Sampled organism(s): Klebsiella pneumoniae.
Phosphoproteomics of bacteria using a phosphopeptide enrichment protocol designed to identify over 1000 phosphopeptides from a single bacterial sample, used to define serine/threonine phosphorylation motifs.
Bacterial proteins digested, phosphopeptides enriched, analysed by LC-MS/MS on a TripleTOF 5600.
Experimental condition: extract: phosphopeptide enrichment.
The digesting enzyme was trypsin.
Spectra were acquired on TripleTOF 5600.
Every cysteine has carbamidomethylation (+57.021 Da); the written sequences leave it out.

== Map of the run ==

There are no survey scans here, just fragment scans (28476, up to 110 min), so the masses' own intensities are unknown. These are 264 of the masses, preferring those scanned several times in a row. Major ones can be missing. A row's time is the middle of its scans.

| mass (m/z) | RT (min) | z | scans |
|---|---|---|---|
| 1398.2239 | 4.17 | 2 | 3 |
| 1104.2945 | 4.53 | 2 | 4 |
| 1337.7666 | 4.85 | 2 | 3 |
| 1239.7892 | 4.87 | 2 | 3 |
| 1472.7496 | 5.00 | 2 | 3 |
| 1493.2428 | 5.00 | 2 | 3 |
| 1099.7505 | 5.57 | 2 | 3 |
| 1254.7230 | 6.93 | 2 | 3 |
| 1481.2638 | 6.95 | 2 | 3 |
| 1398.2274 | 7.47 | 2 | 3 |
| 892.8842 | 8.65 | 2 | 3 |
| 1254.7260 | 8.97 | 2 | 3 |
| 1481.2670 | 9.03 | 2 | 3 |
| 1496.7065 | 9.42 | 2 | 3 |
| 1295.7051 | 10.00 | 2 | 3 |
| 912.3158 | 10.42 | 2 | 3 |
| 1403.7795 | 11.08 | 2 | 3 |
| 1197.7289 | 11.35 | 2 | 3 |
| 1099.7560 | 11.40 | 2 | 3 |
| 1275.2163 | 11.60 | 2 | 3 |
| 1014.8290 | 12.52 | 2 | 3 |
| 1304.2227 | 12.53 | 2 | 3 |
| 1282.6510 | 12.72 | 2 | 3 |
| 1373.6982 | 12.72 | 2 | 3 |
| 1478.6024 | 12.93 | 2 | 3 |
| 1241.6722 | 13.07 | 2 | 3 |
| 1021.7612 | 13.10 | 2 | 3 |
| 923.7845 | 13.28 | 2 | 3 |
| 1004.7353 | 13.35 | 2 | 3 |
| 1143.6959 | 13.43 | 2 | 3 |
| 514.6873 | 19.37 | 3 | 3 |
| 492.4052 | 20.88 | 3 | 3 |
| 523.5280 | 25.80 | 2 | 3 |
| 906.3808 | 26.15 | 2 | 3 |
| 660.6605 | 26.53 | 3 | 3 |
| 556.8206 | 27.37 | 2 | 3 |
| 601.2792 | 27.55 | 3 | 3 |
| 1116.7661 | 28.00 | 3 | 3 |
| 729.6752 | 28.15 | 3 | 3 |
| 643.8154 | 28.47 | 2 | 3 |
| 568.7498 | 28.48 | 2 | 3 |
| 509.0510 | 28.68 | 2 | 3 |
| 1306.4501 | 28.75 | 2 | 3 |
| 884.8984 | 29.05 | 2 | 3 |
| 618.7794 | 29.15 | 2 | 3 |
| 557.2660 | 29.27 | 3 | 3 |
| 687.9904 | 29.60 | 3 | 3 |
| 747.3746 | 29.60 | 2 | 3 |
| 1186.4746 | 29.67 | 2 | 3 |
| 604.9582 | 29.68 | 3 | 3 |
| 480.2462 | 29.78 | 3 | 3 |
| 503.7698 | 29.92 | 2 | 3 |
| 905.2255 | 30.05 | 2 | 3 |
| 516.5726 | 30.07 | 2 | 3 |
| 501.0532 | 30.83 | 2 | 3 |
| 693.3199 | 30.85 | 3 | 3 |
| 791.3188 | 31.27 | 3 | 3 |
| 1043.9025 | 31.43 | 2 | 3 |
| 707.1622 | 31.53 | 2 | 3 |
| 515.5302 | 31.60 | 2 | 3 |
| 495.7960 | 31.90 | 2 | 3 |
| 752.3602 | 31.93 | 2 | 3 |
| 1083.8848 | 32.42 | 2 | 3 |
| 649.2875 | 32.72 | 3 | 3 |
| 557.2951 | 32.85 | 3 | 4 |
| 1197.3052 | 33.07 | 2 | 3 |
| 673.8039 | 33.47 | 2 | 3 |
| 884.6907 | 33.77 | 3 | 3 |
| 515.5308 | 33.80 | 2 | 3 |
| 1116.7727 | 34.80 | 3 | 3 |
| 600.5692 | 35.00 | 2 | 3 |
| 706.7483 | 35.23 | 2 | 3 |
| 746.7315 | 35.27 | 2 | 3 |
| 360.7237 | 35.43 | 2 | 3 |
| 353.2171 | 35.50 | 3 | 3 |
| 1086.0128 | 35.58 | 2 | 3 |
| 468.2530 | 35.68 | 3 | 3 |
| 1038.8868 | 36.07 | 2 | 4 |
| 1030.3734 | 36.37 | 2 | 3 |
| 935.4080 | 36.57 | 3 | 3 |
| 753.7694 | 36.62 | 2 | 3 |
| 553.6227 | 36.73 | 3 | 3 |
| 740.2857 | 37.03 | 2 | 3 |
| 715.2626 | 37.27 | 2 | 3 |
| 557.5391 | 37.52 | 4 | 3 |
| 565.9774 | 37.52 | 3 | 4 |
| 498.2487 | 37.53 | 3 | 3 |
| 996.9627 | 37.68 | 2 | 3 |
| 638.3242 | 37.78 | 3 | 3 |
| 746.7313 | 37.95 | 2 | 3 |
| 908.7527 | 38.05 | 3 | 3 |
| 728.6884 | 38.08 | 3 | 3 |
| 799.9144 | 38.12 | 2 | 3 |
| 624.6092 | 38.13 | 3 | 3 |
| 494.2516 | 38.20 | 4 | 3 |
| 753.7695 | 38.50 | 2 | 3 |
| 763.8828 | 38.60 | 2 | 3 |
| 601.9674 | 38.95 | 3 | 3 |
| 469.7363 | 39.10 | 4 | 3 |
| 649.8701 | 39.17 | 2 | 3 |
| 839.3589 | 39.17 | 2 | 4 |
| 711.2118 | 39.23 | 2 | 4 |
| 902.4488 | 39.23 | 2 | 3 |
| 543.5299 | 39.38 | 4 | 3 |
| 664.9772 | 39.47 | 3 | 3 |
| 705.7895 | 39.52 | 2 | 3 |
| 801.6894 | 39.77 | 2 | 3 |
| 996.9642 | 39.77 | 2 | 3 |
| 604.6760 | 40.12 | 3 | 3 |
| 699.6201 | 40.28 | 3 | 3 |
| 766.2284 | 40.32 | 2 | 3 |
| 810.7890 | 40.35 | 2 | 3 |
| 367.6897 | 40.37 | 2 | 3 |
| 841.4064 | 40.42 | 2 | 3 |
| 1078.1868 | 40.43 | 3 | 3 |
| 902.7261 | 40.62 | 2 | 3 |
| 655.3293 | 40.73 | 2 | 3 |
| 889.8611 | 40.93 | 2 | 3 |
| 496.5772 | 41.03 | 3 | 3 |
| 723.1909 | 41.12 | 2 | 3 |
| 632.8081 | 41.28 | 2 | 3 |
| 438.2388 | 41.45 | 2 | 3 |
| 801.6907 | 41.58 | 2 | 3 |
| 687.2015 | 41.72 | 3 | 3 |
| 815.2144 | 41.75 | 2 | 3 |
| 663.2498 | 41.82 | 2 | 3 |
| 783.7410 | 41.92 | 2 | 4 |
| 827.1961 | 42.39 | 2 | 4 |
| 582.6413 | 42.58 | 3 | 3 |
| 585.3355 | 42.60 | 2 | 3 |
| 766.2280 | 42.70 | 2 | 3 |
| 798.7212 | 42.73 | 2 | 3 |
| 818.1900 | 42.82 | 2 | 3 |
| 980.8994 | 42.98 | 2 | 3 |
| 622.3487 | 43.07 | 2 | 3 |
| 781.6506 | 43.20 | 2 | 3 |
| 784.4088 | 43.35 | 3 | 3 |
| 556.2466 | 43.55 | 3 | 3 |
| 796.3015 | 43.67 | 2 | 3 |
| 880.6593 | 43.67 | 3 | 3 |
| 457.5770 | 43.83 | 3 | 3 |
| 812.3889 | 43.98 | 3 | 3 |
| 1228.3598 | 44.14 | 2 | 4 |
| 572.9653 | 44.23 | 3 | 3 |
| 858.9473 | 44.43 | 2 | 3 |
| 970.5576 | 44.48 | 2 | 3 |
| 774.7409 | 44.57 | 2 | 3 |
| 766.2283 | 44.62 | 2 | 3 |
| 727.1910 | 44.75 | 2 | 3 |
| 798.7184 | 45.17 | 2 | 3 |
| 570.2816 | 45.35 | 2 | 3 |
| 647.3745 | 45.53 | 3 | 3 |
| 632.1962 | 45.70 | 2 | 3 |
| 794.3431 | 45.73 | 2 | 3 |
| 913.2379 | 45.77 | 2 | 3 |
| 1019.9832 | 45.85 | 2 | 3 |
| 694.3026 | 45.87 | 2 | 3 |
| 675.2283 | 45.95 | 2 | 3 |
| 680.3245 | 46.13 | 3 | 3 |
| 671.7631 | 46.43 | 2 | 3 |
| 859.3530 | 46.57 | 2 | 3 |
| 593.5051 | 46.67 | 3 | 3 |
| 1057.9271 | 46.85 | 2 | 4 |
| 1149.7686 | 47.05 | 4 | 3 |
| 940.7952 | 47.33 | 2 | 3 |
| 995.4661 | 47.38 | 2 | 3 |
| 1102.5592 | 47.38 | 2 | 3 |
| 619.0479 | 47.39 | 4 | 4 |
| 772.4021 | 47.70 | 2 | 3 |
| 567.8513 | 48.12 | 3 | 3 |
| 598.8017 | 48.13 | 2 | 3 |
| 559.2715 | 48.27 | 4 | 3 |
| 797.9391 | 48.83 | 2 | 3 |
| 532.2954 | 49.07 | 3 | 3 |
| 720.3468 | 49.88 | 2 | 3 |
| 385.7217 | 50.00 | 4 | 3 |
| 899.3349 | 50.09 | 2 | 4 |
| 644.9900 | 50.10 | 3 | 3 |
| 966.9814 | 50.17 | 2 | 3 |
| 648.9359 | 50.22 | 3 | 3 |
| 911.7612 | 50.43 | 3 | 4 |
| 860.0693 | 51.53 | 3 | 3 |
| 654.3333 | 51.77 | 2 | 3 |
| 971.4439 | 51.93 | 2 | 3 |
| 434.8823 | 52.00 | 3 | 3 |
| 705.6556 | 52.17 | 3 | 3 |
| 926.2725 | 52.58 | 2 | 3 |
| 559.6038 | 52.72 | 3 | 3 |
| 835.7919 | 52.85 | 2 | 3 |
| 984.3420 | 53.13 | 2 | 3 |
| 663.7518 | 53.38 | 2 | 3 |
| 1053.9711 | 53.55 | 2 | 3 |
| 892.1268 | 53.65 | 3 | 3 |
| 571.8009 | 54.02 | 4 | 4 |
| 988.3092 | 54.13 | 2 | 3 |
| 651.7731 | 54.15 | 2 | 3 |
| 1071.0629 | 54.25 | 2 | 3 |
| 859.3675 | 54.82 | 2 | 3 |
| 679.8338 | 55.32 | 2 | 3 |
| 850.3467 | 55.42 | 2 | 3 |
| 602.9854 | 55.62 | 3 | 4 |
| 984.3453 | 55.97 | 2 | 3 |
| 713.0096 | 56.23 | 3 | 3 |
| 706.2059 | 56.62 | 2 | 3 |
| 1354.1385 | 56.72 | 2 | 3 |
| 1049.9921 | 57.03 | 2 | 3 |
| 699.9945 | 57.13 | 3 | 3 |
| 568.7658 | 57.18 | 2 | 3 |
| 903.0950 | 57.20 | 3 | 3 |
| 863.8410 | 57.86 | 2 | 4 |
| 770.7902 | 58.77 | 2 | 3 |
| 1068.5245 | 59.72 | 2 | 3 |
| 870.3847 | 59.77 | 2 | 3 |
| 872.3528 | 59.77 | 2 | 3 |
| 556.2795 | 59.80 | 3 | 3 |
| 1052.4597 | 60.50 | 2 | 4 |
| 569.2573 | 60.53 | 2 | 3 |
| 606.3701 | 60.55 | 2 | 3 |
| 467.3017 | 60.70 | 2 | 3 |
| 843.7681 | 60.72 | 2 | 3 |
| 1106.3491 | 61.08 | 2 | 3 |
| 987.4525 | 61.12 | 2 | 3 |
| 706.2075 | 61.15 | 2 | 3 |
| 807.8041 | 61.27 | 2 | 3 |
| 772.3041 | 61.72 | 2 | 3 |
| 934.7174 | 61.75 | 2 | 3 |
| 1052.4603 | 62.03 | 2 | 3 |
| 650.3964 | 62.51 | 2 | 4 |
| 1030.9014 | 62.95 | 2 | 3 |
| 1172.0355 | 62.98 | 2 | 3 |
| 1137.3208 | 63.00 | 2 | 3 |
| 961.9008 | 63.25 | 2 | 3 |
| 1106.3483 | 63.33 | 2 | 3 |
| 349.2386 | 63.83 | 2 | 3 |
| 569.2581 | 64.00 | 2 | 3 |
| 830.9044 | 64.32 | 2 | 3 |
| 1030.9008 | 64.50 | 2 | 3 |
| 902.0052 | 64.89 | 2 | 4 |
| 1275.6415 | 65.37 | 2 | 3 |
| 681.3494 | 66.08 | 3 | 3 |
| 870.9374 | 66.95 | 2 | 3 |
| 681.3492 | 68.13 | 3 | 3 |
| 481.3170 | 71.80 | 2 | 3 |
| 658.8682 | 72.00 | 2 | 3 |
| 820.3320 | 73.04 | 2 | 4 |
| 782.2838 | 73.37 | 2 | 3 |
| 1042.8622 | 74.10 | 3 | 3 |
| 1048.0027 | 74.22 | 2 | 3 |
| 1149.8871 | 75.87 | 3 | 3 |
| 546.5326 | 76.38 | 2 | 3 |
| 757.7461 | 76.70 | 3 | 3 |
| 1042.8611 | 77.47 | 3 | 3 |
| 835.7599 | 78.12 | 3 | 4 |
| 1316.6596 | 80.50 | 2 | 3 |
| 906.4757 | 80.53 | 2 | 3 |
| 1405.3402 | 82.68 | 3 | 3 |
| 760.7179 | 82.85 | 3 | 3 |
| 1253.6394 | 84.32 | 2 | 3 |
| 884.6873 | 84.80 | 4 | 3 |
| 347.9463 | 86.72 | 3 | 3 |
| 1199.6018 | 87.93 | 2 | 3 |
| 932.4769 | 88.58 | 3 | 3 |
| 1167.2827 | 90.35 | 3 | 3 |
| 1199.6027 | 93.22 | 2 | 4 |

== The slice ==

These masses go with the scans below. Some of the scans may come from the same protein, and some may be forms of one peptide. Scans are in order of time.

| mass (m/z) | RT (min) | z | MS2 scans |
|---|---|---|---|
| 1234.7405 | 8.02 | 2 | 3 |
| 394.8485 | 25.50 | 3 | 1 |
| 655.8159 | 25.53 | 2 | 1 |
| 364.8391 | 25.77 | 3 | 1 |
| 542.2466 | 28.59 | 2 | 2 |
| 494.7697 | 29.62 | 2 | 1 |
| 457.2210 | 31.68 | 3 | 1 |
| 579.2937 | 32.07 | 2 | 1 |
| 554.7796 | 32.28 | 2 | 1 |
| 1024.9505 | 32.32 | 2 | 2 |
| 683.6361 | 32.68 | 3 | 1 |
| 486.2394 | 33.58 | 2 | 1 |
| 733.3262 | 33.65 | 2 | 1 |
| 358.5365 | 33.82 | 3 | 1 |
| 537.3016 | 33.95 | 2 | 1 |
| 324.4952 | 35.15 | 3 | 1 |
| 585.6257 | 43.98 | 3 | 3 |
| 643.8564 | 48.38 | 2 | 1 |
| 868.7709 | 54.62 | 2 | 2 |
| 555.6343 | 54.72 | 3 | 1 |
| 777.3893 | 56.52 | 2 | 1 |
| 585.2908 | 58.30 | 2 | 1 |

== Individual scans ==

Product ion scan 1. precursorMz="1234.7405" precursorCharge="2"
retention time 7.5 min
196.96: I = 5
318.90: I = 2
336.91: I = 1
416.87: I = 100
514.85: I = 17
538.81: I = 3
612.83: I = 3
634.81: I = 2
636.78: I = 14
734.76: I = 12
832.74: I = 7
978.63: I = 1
Hits: unknown

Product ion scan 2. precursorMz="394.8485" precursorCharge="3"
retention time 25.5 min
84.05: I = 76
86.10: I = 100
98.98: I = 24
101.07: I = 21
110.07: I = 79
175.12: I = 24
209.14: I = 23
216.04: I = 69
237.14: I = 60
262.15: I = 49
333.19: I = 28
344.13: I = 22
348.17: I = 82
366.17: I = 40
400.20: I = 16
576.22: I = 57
Hits:
  HVELQY[+79.9663]ASR [confident]
Fragment assignments: imm(E-H2O) 84.05, imm(L/I) 86.10, imm(Q) 101.07, imm(H) 110.07, y1 175.12, a2 209.14, imm(Y(ph)) 216.04, b2 237.14, y2 262.15, y3 333.19, y5-NH3²⁺ 344.13, b3-H2O 348.17, b3 366.17, y4 576.22

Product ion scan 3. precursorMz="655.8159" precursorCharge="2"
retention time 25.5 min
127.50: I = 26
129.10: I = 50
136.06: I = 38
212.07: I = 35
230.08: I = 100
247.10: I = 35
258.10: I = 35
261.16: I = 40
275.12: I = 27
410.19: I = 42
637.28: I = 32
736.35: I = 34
Hits:
  HHQAYVTNLNN [fairly confident]
Fragment assignments: y2-NH3 230.08, y2 247.10, b2 275.12, b7-H2O²⁺ 410.19, b5 637.28, b6 736.35

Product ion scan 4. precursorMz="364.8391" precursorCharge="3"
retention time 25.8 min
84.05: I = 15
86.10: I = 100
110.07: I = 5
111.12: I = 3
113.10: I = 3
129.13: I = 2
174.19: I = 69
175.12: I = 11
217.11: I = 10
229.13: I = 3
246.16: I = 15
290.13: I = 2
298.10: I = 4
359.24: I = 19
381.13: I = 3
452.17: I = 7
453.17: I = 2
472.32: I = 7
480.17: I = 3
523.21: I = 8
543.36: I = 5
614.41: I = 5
Hits:
  T[+79.9663]CHAAIIAR [confident]
Fragment assignments: imm(L/I) 86.10, imm(H) 110.07, y1 175.12, y2-NH3 229.13, y2 246.16, int(CH) 298.10, y3 359.24, b3-H3PO4 381.13, b4-H3PO4 452.17, y4 472.32, b5-H3PO4 523.21, y5 543.36, y6 614.41

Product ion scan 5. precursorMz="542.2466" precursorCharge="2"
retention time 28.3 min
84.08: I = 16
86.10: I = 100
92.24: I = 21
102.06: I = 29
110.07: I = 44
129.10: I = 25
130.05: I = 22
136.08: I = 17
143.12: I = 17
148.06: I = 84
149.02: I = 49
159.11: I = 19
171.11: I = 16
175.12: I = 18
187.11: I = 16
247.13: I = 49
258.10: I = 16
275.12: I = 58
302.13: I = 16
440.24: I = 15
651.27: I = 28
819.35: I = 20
Hits:
  HHFDNVSVE [confident]
Fragment assignments: imm(E) 102.06, imm(H) 110.07, y1-H2O 130.05, y1 148.06, int(VS-CO) 159.11, int(VS) 187.11, y2 247.13, b2 275.12, b5 651.27, b7-H2O 819.35

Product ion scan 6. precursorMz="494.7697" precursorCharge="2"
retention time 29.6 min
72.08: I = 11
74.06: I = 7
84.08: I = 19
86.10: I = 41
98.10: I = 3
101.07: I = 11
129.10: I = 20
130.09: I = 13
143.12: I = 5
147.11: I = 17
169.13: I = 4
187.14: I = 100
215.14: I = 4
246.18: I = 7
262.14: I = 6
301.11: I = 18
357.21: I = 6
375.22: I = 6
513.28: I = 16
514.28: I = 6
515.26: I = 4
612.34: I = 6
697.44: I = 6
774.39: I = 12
Hits:
  TLNDAVEVK [leaning]
Fragment assignments: imm(V) 72.08, a1 74.06, imm(K-NH3) 84.08, imm(L/I) 86.10, y1-H2O 129.10, y1-NH3 130.09, y1 147.11, a2 187.14, b2 215.14, y2 246.18, int(NDA) 301.11, y3-H2O 357.21, y3 375.22, y7 774.39

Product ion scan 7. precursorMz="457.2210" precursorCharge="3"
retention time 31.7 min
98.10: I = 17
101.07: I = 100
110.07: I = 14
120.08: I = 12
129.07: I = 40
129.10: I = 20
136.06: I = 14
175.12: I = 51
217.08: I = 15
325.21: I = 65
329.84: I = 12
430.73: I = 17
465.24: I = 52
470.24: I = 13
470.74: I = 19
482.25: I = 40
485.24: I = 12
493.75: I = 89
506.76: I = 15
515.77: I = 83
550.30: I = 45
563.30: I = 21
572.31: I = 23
Hits: not identified

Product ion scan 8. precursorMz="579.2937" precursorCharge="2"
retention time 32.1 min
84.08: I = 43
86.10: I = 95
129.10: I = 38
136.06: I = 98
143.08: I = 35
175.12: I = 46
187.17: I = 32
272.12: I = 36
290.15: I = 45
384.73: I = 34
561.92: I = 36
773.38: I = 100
Hits:
  AAELTAVPDDR [confident]
Fragment assignments: imm(L/I) 86.10, b2 143.08, y1 175.12, b3 272.12, y2 290.15, y7 773.38

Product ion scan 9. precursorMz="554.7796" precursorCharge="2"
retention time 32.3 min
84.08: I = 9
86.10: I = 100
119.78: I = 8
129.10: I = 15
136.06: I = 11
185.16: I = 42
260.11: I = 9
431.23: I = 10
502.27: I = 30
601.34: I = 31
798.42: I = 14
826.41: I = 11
Hits:
  VIS[+79.9663]QVAQQR [fairly confident]
Fragment assignments: imm(L/I) 86.10, a2 185.16, y3 431.23, y4 502.27, y5 601.34, y7-H3PO4 798.42

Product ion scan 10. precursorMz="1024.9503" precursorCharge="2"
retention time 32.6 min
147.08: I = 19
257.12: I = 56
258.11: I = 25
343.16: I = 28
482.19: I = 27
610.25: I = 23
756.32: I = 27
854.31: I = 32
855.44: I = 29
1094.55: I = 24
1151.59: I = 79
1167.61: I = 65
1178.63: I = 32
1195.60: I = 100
Hits:
  LNDLENRPAATPGS[+79.9663]EEQQ [fairly confident]
Fragment assignments: y1 147.08, y2-H2O 257.12, y2-NH3 258.11, b3 343.16, y7-H3PO4 756.32, y7 854.31, b7 855.44, b10 1094.55, a11 1167.61, b11 1195.60

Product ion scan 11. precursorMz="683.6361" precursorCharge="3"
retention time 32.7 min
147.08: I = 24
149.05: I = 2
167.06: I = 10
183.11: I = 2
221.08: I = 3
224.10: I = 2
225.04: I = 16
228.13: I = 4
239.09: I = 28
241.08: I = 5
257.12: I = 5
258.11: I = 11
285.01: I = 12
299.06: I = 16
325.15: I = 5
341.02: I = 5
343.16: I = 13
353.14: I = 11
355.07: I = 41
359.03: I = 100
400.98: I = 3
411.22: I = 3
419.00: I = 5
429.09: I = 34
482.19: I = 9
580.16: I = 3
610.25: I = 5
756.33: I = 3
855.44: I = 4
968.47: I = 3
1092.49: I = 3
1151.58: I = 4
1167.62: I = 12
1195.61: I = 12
The same neutral mass as scan 10, at another charge and at about the same time. The peaks in common include scan 10's b3, b7, b11 and y1.
Hits:
  LNDLENRPAATPGS[+79.9663]EEQQ [leaning]
  LNDLENRPAAT[+79.9663]PGSEEQQ [doubtful]
Fragment assignments, assuming the first: y1 147.08, b2 228.13, y2-H2O 257.12, y2-NH3 258.11, b3-H2O 325.15, b3 343.16, b7 855.44, a11 1167.62, b11 1195.61

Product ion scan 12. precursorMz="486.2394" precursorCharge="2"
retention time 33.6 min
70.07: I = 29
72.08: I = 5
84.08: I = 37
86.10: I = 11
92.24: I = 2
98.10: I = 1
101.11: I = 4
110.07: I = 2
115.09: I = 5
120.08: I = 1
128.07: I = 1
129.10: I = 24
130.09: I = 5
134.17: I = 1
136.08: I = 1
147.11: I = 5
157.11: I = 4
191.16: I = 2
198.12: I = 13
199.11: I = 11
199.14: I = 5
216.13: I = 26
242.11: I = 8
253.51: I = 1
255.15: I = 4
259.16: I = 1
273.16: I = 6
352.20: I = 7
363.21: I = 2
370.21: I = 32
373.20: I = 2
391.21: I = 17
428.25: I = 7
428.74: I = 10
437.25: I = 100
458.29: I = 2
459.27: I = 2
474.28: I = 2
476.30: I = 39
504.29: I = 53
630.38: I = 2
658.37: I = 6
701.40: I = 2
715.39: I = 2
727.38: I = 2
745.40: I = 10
Hits:
  RFSIPGS[+79.9663]K [confident]
Fragment assignments: imm(P) 70.07, imm(K-NH3) 84.08, imm(L/I) 86.10, imm(K) 101.11, imm(F) 120.08, y1-H2O 129.10, y1-NH3 130.09, y1 147.11, y2-H3PO4 216.13, y3-H3PO4 273.16, a3 363.21, y4-H3PO4 370.21, b3-H2O 373.20, b3 391.21, p-H3PO4²⁺ 437.25, a4 476.30, b4 504.29, a6 630.38, b6 658.37, b7-H3PO4 727.38

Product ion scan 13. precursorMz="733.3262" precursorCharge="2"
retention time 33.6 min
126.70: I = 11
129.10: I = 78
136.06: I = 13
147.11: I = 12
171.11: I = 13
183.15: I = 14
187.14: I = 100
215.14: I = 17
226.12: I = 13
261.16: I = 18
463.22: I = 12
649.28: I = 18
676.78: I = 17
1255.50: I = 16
Hits:
  LPTDFNEGESDNK [confident]
Fragment assignments: y1-H2O 129.10, y1 147.11, a2 183.15, y2 261.16, y4 463.22, y6 649.28, y12²⁺ 676.78, y11 1255.50

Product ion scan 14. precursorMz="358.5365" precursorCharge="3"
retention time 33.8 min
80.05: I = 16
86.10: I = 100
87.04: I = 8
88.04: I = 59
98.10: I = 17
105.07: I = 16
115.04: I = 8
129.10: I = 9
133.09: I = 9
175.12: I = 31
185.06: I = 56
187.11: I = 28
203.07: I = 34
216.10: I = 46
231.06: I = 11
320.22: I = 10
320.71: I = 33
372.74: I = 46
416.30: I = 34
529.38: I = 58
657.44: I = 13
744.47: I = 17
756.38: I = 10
Hits:
  DDVSQIIKR [confident]
Fragment assignments: imm(L/I) 86.10, a1 88.04, y1 175.12, int(VS) 187.11, a2 203.07, int(SQ) 216.10, b2 231.06, y5-NH3²⁺ 320.71, y6²⁺ 372.74, y3 416.30, y4 529.38, y5 657.44, y6 744.47

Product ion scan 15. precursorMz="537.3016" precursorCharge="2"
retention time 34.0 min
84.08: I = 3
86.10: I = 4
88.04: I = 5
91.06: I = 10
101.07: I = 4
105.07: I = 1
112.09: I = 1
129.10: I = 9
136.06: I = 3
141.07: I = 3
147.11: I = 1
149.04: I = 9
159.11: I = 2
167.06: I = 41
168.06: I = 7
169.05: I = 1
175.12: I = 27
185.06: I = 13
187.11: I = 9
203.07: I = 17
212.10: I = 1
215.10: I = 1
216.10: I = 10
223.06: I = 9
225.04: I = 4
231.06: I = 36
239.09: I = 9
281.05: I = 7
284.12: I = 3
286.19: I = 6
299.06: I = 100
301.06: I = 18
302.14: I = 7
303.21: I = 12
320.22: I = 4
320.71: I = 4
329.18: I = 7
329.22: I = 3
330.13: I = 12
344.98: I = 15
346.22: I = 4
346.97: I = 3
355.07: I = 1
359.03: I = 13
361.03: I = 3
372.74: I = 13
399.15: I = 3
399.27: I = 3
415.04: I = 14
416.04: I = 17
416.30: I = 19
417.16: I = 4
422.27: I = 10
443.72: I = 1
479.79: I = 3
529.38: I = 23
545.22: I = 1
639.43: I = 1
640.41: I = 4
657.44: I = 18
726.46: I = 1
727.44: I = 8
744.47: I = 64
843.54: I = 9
The same neutral mass as scan 14, at another charge and at about the same time. Shared peaks include scan 14's b2, y1, y3, y4, y5, y6 and y6²⁺.
Hits:
  DDVSQIIKR [confident]
Fragment assignments: imm(K-NH3) 84.08, imm(L/I) 86.10, a1 88.04, imm(Q) 101.07, imm(R-NH3) 112.09, int(VS-CO) 159.11, y1 175.12, int(VS) 187.11, a2 203.07, int(DV) 215.10, int(SQ) 216.10, b2 231.06, y2-NH3 286.19, a3 302.14, y2 303.21, y5-NH3²⁺ 320.71, int(SQI) 329.18, y5²⁺ 329.22, b3 330.13, y6²⁺ 372.74, b4-H2O 399.15, y3-NH3 399.27, y3 416.30, b4 417.16, y7²⁺ 422.27, y8²⁺ 479.79, y4 529.38, b5 545.22, y5-NH3 640.41, y5 657.44, y6-H2O 726.46, y6-NH3 727.44, y6 744.47, y7 843.54

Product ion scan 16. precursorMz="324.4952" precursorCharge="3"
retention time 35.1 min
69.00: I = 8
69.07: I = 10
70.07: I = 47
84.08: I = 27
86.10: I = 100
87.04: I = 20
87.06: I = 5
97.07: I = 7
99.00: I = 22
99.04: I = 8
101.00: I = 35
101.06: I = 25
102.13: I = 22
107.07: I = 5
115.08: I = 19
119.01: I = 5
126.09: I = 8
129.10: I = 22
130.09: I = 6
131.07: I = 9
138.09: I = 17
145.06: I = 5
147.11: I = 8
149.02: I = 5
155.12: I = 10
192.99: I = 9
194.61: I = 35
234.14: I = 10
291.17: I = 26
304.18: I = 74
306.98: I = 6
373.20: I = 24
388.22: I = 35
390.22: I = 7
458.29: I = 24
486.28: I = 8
Hits:
  RFS[+79.9663]IPGSK [confident]
Fragment assignments: imm(P) 70.07, imm(K-NH3) 84.08, imm(L/I) 86.10, y1-H2O 129.10, y1-NH3 130.09, int(GS) 145.06, y1 147.11, y4²⁺ 194.61, y2 234.14, y3 291.17, b2 304.18, b3-H3PO4 373.20, y4 388.22, b4-H3PO4 486.28

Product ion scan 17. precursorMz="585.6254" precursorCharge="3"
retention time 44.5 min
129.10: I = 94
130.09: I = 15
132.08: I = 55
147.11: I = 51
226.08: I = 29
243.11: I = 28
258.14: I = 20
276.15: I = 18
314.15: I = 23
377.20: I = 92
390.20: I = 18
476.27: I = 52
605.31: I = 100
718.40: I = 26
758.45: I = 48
Hits:
  NQAFKN[+0.9840]GEFIEVTEK [fairly confident]
Fragment assignments: y1-H2O 129.10, y1-NH3 130.09, y1 147.11, b2-NH3 226.08, b2 243.11, y2-H2O 258.14, y2 276.15, b3 314.15, y3 377.20, int(EFI) 390.20, y4 476.27, y5 605.31, y6 718.40

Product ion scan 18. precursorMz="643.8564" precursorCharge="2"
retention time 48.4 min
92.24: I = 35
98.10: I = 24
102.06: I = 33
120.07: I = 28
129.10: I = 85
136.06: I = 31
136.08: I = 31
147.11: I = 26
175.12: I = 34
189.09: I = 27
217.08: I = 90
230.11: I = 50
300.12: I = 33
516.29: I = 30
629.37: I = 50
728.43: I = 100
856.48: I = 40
Hits:
  SETLQVLNNIR [confident]
Fragment assignments: imm(E) 102.06, y1 175.12, a2 189.09, b2 217.08, b3-H2O 300.12, y4 516.29, y5 629.37, y6 728.43, y7 856.48

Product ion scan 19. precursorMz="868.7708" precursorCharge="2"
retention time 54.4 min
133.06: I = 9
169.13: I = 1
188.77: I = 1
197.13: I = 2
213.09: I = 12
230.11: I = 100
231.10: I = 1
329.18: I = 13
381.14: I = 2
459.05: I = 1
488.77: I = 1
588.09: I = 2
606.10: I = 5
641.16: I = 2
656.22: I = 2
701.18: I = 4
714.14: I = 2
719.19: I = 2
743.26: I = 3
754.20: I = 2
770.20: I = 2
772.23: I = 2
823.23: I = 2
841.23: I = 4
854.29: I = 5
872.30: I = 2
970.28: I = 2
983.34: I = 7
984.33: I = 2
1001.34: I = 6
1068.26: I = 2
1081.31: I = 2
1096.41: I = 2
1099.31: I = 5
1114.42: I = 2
Hits: unknown

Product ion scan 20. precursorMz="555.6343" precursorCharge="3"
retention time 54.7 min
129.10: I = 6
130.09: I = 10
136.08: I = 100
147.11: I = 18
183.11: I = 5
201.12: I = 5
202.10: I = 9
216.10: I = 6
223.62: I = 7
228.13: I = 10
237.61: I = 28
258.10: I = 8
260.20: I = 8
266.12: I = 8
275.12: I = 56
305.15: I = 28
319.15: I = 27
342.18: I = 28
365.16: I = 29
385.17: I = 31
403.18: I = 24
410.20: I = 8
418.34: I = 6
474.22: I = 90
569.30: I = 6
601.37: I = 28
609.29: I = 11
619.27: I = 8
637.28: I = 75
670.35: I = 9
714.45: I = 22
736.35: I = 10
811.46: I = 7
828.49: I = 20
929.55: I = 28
Compared with scan 3, the neutral mass is about 354.26 Da heavier. The peaks in common include that scan's b2, b5 and b6. Shifted by that mass: scan 3's y2 to 601.37 (y5 here).
Hits:
  HHQAYVTNLNNLIK [confident]
Fragment assignments: y1-H2O 129.10, y1-NH3 130.09, imm(Y) 136.08, y1 147.11, int(VT-H2O) 183.11, int(VT) 201.12, b3²⁺ 202.10, int(TN) 216.10, int(NL) 228.13, b4²⁺ 237.61, y2 260.20, int(HQ) 266.12, b2 275.12, b5²⁺ 319.15, int(NLN) 342.18, b3-H2O 385.17, b3 403.18, b7-H2O²⁺ 410.20, b4 474.22, y5 601.37, a5 609.29, b5-H2O 619.27, b5 637.28, y6 714.45, b6 736.35, y7-NH3 811.46, y7 828.49, y8 929.55

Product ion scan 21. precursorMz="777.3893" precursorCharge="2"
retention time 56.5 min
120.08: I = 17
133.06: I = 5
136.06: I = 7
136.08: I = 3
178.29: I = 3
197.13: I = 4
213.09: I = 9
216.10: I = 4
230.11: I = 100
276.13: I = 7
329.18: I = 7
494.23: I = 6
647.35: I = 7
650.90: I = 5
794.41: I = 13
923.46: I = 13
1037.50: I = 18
Hits:
  AGFQLNEFSASGLGR [fairly confident]
Fragment assignments: imm(F) 120.08, int(ASG) 216.10, b3 276.13, int(ASGL) 329.18, y7 647.35, y8 794.41, y9 923.46, y10 1037.50

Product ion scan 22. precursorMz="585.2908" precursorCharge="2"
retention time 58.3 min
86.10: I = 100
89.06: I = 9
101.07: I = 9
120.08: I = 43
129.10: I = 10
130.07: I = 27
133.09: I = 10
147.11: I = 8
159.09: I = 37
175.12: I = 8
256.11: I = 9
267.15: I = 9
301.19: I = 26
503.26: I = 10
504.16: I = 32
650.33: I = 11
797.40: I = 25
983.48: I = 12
Hits:
  WSVFFAEQR [confident]
Fragment assignments: imm(Q) 101.07, imm(F) 120.08, imm(W) 159.09, y1 175.12, b2-H2O 256.11, y4 503.26, y5 650.33, y6 797.40, y8 983.48

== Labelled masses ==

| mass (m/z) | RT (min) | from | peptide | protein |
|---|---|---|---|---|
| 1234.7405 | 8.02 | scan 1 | unknown | - |
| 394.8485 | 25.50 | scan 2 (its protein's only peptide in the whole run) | HVELQY[+79.9663]ASR | Flavin reductase like domain-containing protein (A0A5C2LK49) (rests on one peptide) |
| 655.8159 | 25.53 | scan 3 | HHQAYVTNLNN | sodB |
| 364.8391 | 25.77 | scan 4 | T[+79.9663]CHAAIIAR | ppsA |
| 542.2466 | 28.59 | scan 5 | HHFDNVSVE | ABC transporter substrate-binding protein (A0A485VWE4) |
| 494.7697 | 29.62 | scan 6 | TLNDAVEVK (uncertain) | rplF, if the peptide is right |
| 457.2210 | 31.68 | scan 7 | unknown | - |
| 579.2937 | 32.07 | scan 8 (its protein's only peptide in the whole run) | AAELTAVPDDR | pduE (rests on one peptide) |
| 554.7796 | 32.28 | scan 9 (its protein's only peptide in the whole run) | VIS[+79.9663]QVAQQR | pmbA (rests on one peptide) |
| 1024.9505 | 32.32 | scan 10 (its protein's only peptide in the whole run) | LNDLENRPAATPGS[+79.9663]EEQQ | yqiC (rests on one peptide) |
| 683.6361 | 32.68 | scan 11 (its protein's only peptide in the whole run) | LNDLENRPAATPGS[+79.9663]EEQQ (site uncertain) | yqiC (rests on one peptide) |
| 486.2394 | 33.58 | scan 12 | RFSIPGS[+79.9663]K | rpmE |
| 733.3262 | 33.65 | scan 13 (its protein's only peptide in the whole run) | LPTDFNEGESDNK | Ferrichrome outer membrane transporter (A0ABD7NQD3) (rests on one peptide) |
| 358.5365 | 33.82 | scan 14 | DDVSQIIKR | Lipoprotein ygdR (A0A2X3IJR0) |
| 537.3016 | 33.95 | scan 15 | DDVSQIIKR | Lipoprotein ygdR (A0A2X3IJR0) |
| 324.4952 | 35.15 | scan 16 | RFS[+79.9663]IPGSK | rpmE |
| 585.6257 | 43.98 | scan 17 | NQAFKN[+0.9840]GEFIEVTEK | ahpC |
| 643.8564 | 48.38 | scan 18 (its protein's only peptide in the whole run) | SETLQVLNNIR | DNA-binding protein (A0A6G4SEK8) (rests on one peptide) |
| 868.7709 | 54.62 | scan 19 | unknown | - |
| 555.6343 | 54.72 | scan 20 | HHQAYVTNLNNLIK | sodB |
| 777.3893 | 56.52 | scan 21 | AGFQLNEFSASGLGR | fadL |
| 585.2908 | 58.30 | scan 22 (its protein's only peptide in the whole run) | WSVFFAEQR | yniA (rests on one peptide) |

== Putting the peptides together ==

- Scans 3 and 20: 2 peptides of Superoxide dismutase (sodB, A0A331XQB6). These scans cover residues 31-44 of its 193 residues.